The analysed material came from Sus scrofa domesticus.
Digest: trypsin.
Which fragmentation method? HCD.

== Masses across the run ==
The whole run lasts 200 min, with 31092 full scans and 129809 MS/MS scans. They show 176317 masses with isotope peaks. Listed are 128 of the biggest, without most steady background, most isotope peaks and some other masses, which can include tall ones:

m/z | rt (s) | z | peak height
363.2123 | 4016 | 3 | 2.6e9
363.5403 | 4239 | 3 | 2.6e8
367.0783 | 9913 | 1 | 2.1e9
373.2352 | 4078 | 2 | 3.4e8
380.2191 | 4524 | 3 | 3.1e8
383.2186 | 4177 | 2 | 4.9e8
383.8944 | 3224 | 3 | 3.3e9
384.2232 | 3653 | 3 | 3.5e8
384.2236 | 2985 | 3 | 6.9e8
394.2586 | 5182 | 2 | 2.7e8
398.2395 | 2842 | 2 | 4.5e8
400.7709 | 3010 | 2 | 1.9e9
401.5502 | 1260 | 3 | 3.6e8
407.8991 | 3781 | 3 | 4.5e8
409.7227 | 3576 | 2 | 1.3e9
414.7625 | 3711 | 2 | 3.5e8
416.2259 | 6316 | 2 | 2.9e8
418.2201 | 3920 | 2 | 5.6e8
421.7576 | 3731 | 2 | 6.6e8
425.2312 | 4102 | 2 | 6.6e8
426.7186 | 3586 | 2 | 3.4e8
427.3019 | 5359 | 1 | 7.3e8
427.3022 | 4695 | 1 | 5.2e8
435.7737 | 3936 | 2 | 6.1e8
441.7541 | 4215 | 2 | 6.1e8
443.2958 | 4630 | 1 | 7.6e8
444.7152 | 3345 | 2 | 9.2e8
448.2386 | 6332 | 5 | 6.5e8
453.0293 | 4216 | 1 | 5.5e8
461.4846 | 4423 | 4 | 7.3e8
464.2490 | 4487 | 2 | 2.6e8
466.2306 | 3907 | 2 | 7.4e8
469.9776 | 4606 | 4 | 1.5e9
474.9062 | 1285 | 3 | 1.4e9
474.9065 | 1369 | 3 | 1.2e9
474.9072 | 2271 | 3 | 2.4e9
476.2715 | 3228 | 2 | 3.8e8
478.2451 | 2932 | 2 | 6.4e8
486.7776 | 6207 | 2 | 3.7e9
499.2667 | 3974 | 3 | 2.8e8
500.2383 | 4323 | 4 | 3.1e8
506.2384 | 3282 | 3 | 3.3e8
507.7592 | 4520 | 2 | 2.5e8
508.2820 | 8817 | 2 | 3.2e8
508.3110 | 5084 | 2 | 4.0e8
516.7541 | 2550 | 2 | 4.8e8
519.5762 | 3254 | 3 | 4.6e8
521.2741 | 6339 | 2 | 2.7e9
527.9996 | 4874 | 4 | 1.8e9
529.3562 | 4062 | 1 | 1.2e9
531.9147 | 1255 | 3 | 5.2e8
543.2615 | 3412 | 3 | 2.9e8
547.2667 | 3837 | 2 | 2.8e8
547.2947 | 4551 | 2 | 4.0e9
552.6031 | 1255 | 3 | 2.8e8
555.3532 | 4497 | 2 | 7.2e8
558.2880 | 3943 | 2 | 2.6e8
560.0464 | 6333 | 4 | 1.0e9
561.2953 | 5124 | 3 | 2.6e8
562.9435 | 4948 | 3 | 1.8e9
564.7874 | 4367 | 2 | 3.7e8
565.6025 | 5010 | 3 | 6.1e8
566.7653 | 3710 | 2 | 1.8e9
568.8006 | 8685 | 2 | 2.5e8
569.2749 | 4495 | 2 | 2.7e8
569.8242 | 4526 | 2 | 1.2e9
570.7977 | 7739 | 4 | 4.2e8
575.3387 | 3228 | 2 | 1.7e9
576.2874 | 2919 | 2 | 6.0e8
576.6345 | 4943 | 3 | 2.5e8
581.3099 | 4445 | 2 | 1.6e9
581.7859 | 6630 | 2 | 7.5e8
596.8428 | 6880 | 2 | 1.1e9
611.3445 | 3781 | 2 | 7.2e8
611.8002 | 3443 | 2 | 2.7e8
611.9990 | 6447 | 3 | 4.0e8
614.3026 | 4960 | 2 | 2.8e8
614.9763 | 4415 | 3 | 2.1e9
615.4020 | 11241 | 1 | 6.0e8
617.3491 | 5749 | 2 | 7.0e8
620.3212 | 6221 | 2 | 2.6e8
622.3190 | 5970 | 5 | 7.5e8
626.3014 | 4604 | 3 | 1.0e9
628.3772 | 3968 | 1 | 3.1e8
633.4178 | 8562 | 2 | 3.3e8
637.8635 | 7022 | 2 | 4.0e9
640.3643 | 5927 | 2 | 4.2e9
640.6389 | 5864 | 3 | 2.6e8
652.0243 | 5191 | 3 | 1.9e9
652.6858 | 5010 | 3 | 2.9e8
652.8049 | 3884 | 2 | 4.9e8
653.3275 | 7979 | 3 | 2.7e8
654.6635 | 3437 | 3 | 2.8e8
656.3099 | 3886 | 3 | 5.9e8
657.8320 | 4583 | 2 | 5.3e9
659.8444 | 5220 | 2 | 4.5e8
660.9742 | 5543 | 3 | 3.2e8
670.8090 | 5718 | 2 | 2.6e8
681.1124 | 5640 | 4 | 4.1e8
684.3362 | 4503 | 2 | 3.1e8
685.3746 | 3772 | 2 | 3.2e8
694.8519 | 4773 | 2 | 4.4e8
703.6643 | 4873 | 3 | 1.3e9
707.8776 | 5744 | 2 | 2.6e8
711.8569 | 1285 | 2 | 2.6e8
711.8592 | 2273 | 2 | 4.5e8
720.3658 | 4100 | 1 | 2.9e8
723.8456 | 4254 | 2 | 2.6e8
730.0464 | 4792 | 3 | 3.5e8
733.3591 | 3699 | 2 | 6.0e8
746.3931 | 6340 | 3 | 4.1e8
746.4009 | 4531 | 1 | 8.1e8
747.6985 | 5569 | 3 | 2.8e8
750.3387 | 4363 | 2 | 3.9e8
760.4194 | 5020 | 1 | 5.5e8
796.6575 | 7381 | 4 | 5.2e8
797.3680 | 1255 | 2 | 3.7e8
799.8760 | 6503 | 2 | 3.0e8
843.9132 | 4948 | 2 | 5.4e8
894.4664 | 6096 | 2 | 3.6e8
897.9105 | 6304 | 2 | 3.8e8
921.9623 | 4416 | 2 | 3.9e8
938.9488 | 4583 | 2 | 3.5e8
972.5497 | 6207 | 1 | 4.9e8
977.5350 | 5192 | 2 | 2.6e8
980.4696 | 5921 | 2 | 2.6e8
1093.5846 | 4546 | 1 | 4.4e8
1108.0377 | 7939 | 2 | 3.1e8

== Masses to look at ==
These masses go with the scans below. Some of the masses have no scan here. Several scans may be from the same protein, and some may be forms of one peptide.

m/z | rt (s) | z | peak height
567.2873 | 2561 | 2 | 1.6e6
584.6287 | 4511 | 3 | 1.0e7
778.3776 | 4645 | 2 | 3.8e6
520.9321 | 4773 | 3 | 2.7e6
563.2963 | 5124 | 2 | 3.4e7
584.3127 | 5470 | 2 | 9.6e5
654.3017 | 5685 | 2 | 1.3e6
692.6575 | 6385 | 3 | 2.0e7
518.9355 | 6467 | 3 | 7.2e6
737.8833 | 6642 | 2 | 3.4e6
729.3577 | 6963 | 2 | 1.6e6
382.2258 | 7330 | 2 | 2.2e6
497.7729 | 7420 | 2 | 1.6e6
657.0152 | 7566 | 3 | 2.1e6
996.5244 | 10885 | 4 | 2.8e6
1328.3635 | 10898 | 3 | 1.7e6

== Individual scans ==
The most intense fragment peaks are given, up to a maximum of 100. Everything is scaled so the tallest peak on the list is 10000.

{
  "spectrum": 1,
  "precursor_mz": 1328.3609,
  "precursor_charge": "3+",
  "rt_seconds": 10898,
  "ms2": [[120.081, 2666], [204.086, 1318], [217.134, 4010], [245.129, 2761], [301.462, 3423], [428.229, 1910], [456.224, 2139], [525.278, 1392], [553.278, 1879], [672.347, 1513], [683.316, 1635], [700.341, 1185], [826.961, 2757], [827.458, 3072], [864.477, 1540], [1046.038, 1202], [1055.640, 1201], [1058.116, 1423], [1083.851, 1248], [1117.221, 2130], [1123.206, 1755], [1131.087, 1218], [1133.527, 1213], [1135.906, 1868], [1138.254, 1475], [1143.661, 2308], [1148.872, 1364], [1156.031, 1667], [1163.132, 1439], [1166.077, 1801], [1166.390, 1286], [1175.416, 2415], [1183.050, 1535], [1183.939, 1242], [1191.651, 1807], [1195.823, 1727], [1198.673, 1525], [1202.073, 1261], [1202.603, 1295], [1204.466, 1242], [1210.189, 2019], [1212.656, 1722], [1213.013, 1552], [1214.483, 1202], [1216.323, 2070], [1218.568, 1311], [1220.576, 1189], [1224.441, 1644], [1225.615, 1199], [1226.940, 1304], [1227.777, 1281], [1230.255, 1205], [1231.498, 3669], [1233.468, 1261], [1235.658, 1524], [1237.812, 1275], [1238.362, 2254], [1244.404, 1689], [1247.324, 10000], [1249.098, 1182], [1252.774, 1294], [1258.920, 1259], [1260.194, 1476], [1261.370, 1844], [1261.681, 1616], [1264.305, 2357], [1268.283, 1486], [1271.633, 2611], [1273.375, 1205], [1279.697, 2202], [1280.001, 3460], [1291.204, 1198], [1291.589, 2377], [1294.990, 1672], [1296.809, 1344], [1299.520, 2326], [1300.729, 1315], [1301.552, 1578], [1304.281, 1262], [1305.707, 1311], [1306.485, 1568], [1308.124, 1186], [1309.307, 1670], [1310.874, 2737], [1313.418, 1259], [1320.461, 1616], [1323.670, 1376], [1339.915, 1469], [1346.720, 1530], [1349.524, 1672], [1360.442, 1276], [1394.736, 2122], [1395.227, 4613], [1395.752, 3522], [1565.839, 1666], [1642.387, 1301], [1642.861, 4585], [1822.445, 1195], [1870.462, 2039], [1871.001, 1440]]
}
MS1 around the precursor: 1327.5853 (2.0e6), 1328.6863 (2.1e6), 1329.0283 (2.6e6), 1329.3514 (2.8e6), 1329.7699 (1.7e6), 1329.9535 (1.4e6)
First choice: FPPPNFPGPPFPPPIFPGPWFPPPPPFRPPPFGPPR, tentative, 60%
Assigned peaks:
F immonium	120.081
a2	217.134
b2	245.129
b5	553.278
b6-NH3	683.316
b6	700.341
y15++	826.961
y15++ isotope	827.458
y8	864.477
y30++	1642.387

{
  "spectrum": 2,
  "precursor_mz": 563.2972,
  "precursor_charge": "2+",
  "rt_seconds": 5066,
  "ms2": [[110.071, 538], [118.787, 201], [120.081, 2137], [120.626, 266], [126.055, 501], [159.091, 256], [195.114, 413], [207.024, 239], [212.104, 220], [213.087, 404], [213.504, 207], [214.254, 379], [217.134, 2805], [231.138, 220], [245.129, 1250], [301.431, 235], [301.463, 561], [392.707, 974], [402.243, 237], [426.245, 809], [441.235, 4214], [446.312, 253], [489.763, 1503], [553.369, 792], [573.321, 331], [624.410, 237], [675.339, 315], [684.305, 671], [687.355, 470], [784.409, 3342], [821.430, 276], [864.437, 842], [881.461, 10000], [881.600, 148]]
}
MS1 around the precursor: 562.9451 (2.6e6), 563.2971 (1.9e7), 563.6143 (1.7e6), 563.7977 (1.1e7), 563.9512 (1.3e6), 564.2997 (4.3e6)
First choice: FPPPNFPGPR, firm, 99%
Assigned peaks:
F immonium	120.081
PP internal	195.114
PN internal	212.104
a2	217.134
b2	245.129
y7++	392.707
y4	426.245
y8++	441.235
y9++	489.763
y5	573.321
y6	687.355
y7	784.409
y8-NH3	864.437
y8	881.461

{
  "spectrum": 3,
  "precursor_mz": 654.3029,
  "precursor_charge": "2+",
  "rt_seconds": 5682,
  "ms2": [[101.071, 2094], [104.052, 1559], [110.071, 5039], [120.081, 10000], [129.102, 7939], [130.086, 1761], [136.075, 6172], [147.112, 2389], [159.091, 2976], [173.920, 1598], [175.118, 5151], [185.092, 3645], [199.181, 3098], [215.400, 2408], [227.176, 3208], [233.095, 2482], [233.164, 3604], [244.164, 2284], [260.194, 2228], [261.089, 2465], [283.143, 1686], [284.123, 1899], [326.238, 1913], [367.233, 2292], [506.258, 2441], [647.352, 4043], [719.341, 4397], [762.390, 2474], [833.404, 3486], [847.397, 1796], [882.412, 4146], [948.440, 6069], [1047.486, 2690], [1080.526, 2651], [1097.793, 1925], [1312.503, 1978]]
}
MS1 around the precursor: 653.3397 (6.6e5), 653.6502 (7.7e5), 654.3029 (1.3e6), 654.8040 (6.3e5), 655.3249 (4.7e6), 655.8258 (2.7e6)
First choice: EMVDADVELMR, firm, 99%
Assigned peaks:
M immonium	104.052
y1	175.118
a2	233.095
b2	261.089
y5	647.352
y8	948.440

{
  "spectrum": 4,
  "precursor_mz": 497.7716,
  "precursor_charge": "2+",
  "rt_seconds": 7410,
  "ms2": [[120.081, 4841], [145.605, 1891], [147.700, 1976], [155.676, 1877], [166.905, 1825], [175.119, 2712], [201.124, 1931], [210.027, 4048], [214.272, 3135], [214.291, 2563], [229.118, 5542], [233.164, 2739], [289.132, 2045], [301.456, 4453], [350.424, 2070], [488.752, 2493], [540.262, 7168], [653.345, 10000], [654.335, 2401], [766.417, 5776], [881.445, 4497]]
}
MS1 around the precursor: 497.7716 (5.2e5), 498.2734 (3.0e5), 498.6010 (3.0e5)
First choice: LDILAYMR, firm, 99%
Assigned peaks:
y1	175.119
a2	201.124
b2	229.118
y2-NH3	289.132
y4	540.262
y5	653.345
y6	766.417
y7	881.445

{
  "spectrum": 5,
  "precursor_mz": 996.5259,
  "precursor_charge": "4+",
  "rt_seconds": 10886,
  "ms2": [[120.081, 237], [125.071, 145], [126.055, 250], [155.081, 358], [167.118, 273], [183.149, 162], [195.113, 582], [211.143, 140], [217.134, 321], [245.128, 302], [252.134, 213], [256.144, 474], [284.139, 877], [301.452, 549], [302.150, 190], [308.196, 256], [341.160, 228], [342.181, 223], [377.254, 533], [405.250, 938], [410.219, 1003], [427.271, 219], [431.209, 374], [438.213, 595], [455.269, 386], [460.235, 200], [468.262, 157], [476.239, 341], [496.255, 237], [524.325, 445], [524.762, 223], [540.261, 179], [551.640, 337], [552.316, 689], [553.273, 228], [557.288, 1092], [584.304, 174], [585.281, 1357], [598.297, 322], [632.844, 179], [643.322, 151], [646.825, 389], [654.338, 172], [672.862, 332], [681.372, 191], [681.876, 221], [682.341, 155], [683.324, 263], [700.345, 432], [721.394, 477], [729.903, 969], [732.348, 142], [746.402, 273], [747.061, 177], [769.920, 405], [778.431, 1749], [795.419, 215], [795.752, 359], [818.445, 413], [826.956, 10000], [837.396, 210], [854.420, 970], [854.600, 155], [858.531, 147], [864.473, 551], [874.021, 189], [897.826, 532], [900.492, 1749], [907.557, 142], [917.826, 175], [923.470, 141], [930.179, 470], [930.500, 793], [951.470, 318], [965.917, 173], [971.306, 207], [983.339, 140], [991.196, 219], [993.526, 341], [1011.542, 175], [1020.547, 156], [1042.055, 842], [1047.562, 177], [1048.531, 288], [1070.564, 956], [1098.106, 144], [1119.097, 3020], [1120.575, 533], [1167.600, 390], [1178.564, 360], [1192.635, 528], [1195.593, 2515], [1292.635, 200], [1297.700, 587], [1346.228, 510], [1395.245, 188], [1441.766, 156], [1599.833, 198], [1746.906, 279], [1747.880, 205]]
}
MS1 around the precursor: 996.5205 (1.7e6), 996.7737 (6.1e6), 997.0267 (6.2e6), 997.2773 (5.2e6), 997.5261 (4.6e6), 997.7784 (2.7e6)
First choice: FPPPNFPGPPFPPPIFPGPWFPPPPPFRPPPFGPPR, good, 95%; alternatively PFPPNFPGPPFPPPIFPGPWFPPPPPFRPPPFGPPR, speculative, 5%
Two adjacent residues could be the other way round.
Assigned peaks for the leading candidate:
F immonium	120.081
PG internal	155.081
PP-CO internal	167.118
PI-CO internal	183.149
PP internal	195.113
PI internal	211.143
a2	217.134
b2	245.128
PGP internal	252.134
PW-CO internal	256.144
PW internal	284.139
FPG internal	302.150
PPI internal	308.196
GPW internal	341.160
b3	342.181
PPPI internal	405.250
PWF internal	431.209
PGPW internal	438.213
PGPPF internal	496.255
y15+++	551.640
PPPIF internal	552.316
b5	553.273
PGPWF internal	585.281
y11++	632.844
y12-NH3++	672.862
y12++	681.372
y12++ isotope	681.876
b6-H2O	682.341
b6-NH3	683.324
b6	700.345
y13-NH3++	721.394
y13++	729.903
y20+++	746.402
y14-NH3++	769.920
y14++	778.431
y21+++	795.419
y21+++ isotope	795.752
y15-NH3++	818.445
y15++	826.956
b8-NH3	837.396
b8	854.420
y8	864.473
y24+++	897.826
y16++	900.492
a9	923.470
y25+++	930.179
b9	951.470
y17++	993.526
y27+++	1011.542
y18++	1042.055
b10	1048.531
y19++	1070.564
y20++	1119.097
a11	1167.600
b11-NH3	1178.564
y21++	1192.635
b11	1195.593
b12	1292.635
y23++	1297.700
y24++	1346.228
y13-NH3	1441.766
b15	1599.833
b16	1746.906

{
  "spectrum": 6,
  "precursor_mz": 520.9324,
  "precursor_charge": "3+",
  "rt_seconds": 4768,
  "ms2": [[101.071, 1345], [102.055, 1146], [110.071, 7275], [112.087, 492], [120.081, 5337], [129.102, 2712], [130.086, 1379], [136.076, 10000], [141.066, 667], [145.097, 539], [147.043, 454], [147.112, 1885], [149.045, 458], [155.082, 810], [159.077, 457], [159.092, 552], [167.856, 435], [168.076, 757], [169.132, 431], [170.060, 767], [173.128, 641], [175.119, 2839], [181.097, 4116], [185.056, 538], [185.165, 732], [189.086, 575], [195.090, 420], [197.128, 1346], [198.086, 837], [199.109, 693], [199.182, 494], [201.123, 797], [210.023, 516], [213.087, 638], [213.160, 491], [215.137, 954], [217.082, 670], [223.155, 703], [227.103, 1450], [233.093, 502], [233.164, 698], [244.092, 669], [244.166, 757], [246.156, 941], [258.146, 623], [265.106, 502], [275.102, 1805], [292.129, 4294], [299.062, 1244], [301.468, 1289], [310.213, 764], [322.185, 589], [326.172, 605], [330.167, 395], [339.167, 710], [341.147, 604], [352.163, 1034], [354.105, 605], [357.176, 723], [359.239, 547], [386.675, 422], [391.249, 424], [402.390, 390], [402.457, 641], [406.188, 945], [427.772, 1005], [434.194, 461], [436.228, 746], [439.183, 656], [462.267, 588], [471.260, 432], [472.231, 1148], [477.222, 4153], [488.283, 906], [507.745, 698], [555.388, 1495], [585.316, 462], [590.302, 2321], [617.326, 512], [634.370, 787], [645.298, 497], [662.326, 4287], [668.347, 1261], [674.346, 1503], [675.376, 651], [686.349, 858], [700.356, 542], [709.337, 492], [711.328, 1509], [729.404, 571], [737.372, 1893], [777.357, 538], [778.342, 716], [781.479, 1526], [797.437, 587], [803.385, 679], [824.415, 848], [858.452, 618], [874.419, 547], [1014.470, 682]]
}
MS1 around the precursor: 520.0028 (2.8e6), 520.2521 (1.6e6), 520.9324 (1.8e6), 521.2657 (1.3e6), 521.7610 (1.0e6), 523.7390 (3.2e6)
First choice: SGKPEPDIFLAC[+57.0215]AR, firm, 99%
Assigned peaks:
E immonium	102.055
R-NH3 immonium	112.087
F immonium	120.081
y1	175.119
y2	246.156
y3	406.188
y4	477.222
y5	590.302
y12-NH3++	700.356
b7	711.328
y6	737.372
b8	824.415

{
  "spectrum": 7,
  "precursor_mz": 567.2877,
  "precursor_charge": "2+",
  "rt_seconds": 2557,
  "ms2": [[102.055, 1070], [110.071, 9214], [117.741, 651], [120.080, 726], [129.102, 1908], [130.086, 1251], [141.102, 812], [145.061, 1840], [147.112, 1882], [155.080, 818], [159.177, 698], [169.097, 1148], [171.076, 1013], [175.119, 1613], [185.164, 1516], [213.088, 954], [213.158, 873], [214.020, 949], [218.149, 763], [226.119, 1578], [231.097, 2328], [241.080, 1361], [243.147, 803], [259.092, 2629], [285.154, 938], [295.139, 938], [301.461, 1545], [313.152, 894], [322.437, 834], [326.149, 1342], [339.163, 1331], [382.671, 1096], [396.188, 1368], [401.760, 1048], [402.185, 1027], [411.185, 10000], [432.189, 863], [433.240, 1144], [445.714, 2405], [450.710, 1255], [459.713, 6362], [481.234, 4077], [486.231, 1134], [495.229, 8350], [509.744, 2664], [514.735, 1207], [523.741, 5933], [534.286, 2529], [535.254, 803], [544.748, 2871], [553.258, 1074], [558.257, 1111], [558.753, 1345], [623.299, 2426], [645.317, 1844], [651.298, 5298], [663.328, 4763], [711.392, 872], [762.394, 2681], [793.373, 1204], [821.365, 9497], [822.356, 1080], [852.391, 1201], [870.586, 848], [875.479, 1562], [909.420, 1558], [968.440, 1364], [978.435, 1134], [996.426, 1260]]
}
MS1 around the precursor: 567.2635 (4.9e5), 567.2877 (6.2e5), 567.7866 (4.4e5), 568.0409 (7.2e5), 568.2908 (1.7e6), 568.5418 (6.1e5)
First choice: EELVETSQAK, firm, 99%
Assigned peaks:
a1	102.055
y1-H2O	129.102
y1-NH3	130.086
y1	147.112
y2	218.149
a2	231.097
b2-H2O	241.080
b2	259.092
y4	433.240
y5	534.286
y6-H2O	645.317
y6	663.328
y7	762.394
y8	875.479

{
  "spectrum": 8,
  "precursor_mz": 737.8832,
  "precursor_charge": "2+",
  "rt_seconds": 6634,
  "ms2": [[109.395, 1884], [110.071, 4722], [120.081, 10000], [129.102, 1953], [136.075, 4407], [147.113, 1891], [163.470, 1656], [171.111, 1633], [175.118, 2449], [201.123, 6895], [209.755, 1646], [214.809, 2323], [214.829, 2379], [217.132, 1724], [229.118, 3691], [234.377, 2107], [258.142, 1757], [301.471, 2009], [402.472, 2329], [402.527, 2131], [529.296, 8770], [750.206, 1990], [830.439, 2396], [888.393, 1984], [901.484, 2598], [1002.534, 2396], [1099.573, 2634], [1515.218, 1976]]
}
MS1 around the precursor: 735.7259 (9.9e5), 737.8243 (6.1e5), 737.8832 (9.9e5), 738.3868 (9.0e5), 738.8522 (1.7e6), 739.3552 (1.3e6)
First choice: EVFPTAGLMPGVEK, firm, 99%
Assigned peaks:
F immonium	120.081
y1-H2O	129.102
y1	147.113
GL internal	171.111
a2	201.123
b2	229.118
y2-H2O	258.142
y5	529.296
y8	830.439
y9	901.484
y10	1002.534
y11	1099.573

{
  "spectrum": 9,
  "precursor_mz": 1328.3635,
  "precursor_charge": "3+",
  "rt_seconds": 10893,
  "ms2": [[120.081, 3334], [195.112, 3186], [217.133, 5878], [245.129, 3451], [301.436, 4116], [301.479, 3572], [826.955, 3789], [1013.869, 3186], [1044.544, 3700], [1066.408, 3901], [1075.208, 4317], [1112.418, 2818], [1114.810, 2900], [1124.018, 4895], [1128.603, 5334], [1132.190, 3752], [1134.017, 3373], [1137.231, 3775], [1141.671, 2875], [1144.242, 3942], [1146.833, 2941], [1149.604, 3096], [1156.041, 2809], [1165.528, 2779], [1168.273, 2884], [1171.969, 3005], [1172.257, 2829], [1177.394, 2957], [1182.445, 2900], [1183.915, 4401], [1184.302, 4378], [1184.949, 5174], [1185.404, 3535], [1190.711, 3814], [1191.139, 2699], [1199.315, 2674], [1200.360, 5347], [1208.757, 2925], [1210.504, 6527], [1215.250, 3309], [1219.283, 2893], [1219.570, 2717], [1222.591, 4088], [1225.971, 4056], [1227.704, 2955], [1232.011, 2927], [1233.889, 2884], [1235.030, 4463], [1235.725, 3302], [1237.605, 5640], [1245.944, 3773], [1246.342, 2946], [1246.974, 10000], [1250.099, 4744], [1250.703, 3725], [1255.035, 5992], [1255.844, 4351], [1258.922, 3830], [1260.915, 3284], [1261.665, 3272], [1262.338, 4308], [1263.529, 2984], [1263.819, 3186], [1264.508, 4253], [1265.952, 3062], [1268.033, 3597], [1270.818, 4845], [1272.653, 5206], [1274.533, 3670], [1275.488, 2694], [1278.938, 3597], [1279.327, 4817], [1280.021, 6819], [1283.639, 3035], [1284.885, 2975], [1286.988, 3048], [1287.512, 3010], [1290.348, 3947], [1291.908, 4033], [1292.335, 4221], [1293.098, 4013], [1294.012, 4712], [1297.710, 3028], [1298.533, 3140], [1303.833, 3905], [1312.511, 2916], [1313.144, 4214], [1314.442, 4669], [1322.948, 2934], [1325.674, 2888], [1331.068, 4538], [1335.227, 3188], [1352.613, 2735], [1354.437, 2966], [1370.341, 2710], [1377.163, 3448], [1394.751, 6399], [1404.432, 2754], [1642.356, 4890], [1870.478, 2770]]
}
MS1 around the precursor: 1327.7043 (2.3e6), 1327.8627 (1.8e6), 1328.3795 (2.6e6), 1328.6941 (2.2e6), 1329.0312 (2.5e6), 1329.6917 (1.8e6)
Same neutral mass as scan 5, in a different charge state and at about the same time. Shared peaks include that scan's b2, y15++ and y23++.
First choice: FPPPNFPGPPFPPPIFPGPWFPPPPPFRPPPFGPPR, tentative, 60%
Assigned peaks:
F immonium	120.081
a2	217.133
b2	245.129
y15++	826.955
y23++	1297.710
y25++	1394.751
y30++	1642.356

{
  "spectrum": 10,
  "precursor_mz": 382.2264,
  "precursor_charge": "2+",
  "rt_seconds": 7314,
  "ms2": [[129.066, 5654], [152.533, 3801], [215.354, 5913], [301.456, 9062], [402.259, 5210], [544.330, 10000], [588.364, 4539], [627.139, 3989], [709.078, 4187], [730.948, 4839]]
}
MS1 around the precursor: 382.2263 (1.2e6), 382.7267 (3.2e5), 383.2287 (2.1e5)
First choice: no peptide assigned

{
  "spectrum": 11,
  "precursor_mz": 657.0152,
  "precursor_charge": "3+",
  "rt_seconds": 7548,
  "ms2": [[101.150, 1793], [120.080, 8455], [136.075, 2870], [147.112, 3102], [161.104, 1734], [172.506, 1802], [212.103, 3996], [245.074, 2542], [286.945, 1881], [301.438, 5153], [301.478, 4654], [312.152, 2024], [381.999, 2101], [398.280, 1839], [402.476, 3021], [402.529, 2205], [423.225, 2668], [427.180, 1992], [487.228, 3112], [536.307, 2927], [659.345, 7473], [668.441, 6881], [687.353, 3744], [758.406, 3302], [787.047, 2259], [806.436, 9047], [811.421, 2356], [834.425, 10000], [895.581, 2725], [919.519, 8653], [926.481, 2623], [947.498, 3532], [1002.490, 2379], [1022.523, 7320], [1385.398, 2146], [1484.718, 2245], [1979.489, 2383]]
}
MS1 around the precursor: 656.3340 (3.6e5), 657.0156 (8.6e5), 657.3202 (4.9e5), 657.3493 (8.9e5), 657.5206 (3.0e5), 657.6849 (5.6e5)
First choice: YVRPGGGFIPNFQLFEK, good, 90%
Assigned peaks:
F immonium	120.080
Y immonium	136.075
y1	147.112
PGG internal	212.103
y3	423.225
PNFQ internal	487.228
y4	536.307
b7	687.353
y6	811.421
b8	834.425
b9	947.498
y8	1022.523

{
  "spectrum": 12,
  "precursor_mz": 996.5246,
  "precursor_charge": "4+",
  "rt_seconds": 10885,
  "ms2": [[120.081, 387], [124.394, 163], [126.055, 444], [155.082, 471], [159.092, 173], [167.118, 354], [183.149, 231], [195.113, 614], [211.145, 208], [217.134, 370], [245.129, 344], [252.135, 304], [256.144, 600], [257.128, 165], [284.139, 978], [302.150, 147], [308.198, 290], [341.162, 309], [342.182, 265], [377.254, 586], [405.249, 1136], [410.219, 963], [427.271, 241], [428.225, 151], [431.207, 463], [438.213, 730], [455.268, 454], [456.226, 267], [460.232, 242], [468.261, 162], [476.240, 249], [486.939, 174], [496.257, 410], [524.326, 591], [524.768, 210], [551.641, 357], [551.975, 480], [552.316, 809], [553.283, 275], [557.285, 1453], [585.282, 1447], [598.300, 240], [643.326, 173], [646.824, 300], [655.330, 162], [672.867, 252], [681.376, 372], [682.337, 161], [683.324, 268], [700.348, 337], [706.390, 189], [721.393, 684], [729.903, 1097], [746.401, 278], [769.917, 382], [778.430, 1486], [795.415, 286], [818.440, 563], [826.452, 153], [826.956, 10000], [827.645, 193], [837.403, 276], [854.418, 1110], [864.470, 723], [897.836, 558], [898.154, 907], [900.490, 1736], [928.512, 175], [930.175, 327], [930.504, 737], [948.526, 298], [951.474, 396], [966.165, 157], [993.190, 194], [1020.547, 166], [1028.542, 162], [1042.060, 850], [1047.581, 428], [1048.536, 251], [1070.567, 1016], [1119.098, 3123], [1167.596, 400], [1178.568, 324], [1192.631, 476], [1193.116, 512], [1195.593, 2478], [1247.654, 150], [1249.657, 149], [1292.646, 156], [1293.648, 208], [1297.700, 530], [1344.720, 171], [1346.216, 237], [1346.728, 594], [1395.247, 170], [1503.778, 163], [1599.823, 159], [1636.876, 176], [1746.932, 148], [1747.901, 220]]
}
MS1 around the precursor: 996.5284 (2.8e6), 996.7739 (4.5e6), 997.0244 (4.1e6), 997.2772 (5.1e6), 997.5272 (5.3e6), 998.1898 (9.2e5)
Same precursor as scan 5 and at about the same time. Shared peaks include that scan's y19++, y20++, y20+++, y21++, y21+++, y23++, y24++ and y25+++.
First choice: FPPPNFPGPPFPPPIFPGPWFPPPPPFRPPPFGPPR, good, 95%
Assigned peaks:
F immonium	120.081
PG internal	155.082
W immonium	159.092
PP-CO internal	167.118
PI-CO internal	183.149
PP internal	195.113
PI internal	211.145
a2	217.134
b2	245.129
PGP internal	252.135
PW-CO internal	256.144
PW internal	284.139
FPG internal	302.150
PPI internal	308.198
GPW internal	341.162
b3	342.182
PPPI internal	405.249
PWF internal	431.207
PGPW internal	438.213
PPIF internal	455.268
PPNF internal	456.226
y13+++	486.939
PGPPF internal	496.257
y15+++	551.641
y15+++ isotope	551.975
PPPIF internal	552.316
b5	553.283
PGPWF internal	585.282
y12-NH3++	672.867
y12++	681.376
b6-H2O	682.337
b6-NH3	683.324
b6	700.348
y13-NH3++	721.393
y13++	729.903
y20+++	746.401
y14-NH3++	769.917
y14++	778.430
y21+++	795.415
y15-NH3++	818.440
y15++	826.956
b8-NH3	837.403
b8	854.418
y8	864.470
y16++	900.490
y25+++	930.175
y25+++ isotope	930.504
b9	951.474
y18++	1042.060
b10	1048.536
y19++	1070.567
y20++	1119.098
a11	1167.596
b11-NH3	1178.568
y21++	1192.631
b11	1195.593
y11-NH3	1247.654
b12	1292.646
b12 isotope	1293.648
y23++	1297.700
y12-NH3	1344.720
y24++	1346.216
y24++ isotope	1346.728
b15	1599.823

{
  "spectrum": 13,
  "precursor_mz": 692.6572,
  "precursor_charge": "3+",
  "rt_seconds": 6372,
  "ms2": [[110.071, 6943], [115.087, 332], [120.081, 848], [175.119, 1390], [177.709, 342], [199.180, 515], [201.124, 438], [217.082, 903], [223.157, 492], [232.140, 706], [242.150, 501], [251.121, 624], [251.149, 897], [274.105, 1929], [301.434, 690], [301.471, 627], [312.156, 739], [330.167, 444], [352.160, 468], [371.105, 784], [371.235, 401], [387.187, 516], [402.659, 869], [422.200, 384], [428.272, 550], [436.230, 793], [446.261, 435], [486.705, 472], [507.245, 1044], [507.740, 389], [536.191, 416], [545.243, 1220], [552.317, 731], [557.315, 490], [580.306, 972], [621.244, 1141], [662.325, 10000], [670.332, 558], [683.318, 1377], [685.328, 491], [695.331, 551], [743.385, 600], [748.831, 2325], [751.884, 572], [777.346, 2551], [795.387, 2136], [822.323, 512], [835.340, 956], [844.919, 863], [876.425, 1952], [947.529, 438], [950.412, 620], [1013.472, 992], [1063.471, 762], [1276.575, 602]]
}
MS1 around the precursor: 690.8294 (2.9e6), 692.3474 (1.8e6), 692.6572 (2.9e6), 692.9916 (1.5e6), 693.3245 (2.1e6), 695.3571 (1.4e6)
First choice: AGRRAADGGGSGSGSGGGPGSGEGR picked at isotope +2, tentative, 60%
Assigned peaks:
y1	175.119
y2	232.140
y9++	387.187
b12++	507.245
b9-NH3	795.387
b24++	950.412
b12	1013.472

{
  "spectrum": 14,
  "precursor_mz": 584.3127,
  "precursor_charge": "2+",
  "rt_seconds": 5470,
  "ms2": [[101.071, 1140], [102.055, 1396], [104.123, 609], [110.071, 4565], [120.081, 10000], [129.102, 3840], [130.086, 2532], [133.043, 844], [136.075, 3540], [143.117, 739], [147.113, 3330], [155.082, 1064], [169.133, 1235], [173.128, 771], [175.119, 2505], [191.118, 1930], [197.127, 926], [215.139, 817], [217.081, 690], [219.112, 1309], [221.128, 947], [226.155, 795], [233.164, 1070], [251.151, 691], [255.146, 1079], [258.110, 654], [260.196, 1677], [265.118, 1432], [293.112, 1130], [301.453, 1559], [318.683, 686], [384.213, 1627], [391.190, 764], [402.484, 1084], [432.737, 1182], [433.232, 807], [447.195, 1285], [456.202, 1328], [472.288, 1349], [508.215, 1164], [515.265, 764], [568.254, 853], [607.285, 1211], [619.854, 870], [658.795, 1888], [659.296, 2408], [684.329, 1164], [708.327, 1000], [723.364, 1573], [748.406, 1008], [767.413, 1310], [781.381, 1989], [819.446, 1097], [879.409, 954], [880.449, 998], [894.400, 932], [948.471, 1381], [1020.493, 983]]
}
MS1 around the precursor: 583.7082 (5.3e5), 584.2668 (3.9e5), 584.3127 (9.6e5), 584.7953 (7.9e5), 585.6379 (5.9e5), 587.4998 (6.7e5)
First choice: KQSGLFSC[+57.0215]LK, tentative, 55%
Assigned peaks:
Q immonium	101.071
F immonium	120.081
y1-H2O	129.102
y1-NH3	130.086
C(cam) immonium	133.043
y1	147.113
y2	260.196
y6++	384.213
b7	748.406
y6	767.413

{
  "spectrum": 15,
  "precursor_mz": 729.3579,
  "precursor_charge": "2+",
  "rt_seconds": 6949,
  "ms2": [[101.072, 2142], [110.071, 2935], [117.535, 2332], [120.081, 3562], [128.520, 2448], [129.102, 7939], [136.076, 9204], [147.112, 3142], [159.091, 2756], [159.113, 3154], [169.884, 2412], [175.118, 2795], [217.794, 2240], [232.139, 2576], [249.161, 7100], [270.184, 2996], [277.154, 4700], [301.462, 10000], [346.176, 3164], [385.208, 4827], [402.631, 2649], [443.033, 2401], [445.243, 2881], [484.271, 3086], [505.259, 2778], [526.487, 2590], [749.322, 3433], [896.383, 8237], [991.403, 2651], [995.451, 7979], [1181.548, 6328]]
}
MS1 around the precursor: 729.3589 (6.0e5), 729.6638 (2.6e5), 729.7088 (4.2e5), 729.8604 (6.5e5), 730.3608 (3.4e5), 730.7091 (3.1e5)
First choice: LYSVVFEDIC[+57.0215]GR, firm, 99%
Assigned peaks:
F immonium	120.081
Y immonium	136.076
y1	175.118
y2	232.139
a2	249.161
b2	277.154
b3-H2O	346.176
b4-H2O	445.243
y4	505.259
y6	749.322
y7	896.383
y8	995.451
y10	1181.548

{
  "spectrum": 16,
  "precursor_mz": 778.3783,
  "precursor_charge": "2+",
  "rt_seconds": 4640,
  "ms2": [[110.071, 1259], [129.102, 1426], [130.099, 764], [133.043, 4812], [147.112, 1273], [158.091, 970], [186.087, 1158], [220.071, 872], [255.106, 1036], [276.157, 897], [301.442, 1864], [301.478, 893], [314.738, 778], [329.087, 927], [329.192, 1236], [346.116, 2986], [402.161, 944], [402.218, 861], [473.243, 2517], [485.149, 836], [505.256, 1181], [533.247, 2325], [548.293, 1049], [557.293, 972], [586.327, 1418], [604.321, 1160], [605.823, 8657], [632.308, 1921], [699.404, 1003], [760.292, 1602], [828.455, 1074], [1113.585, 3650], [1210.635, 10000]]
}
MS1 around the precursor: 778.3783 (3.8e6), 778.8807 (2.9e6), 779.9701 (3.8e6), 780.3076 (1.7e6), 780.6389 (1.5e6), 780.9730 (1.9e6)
First choice: NAC[+57.0215]PPTSELLGSPGR, firm, 99%
Assigned peaks:
C(cam) immonium	133.043
a2	158.091
b2	186.087
b3-NH3	329.087
y3	329.192
b3	346.116
y5	473.243
y11-H2O++	548.293
y11++	557.293
y6	586.327
y12++	605.823
y7	699.404
y8	828.455
y11	1113.585
y12	1210.635

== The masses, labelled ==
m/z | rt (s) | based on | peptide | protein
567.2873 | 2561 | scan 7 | EELVETSQAK | PUDP
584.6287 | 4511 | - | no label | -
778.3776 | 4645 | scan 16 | NAC[+57.0215]PPTSELLGSPGR | Glutathione peroxidase (A0A8D1MGB1)
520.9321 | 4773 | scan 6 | SGKPEPDIFLAC[+57.0215]AR | PUDP
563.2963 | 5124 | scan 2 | FPPPNFPGPR | Prophenin and tritrpticin precursor (P51524)
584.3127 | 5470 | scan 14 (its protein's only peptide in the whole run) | KQSGLFSC[+57.0215]LK (uncertain) | TMEM241, if the peptide is right (rests on one peptide)
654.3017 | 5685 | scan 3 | EMVDADVELMR | GDP-mannose 4,6-dehydratase (A0A8D0N0M0)
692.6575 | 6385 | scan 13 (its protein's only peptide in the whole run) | AGRRAADGGGSGSGSGGGPGSGEGR picked at isotope +2 (uncertain) | TAPT1, if the peptide is right (rests on one peptide)
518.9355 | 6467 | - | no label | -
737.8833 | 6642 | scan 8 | EVFPTAGLMPGVEK | PUDP
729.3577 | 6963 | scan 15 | LYSVVFEDIC[+57.0215]GR | PUDP
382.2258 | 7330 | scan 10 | no label | -
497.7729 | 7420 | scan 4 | LDILAYMR | Glutathione peroxidase (A0A8D1MGB1)
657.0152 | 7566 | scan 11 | YVRPGGGFIPNFQLFEK | Glutathione peroxidase (A0A8D1MGB1)
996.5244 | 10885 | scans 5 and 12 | FPPPNFPGPPFPPPIFPGPWFPPPPPFRPPPFGPPR | Prophenin and tritrpticin precursor (P51524)
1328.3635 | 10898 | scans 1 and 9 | FPPPNFPGPPFPPPIFPGPWFPPPPPFRPPPFGPPR (uncertain) | Prophenin and tritrpticin precursor (P51524), if the peptide is right

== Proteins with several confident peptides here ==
- Scans 2, 5 and 12: 2 peptides of Prophenin and tritrpticin precursor (P51524). These scans cover residues 142-151 and 172-207 of its 212 residues. Scans 1 and 9 may belong here too.
- Scans 4, 11 and 16: 3 peptides of Glutathione peroxidase (A0A8D1MGB1). These scans cover residues 122-138, 155-169 and 210-217 of its 227 residues.
- Scans 6, 7, 8 and 15: 4 peptides of Pseudouridine 5'-phosphatase (PUDP, A0A8D2BYQ2). These scans cover residues 28-39, 75-84, 87-100 and 150-163 of its 330 residues.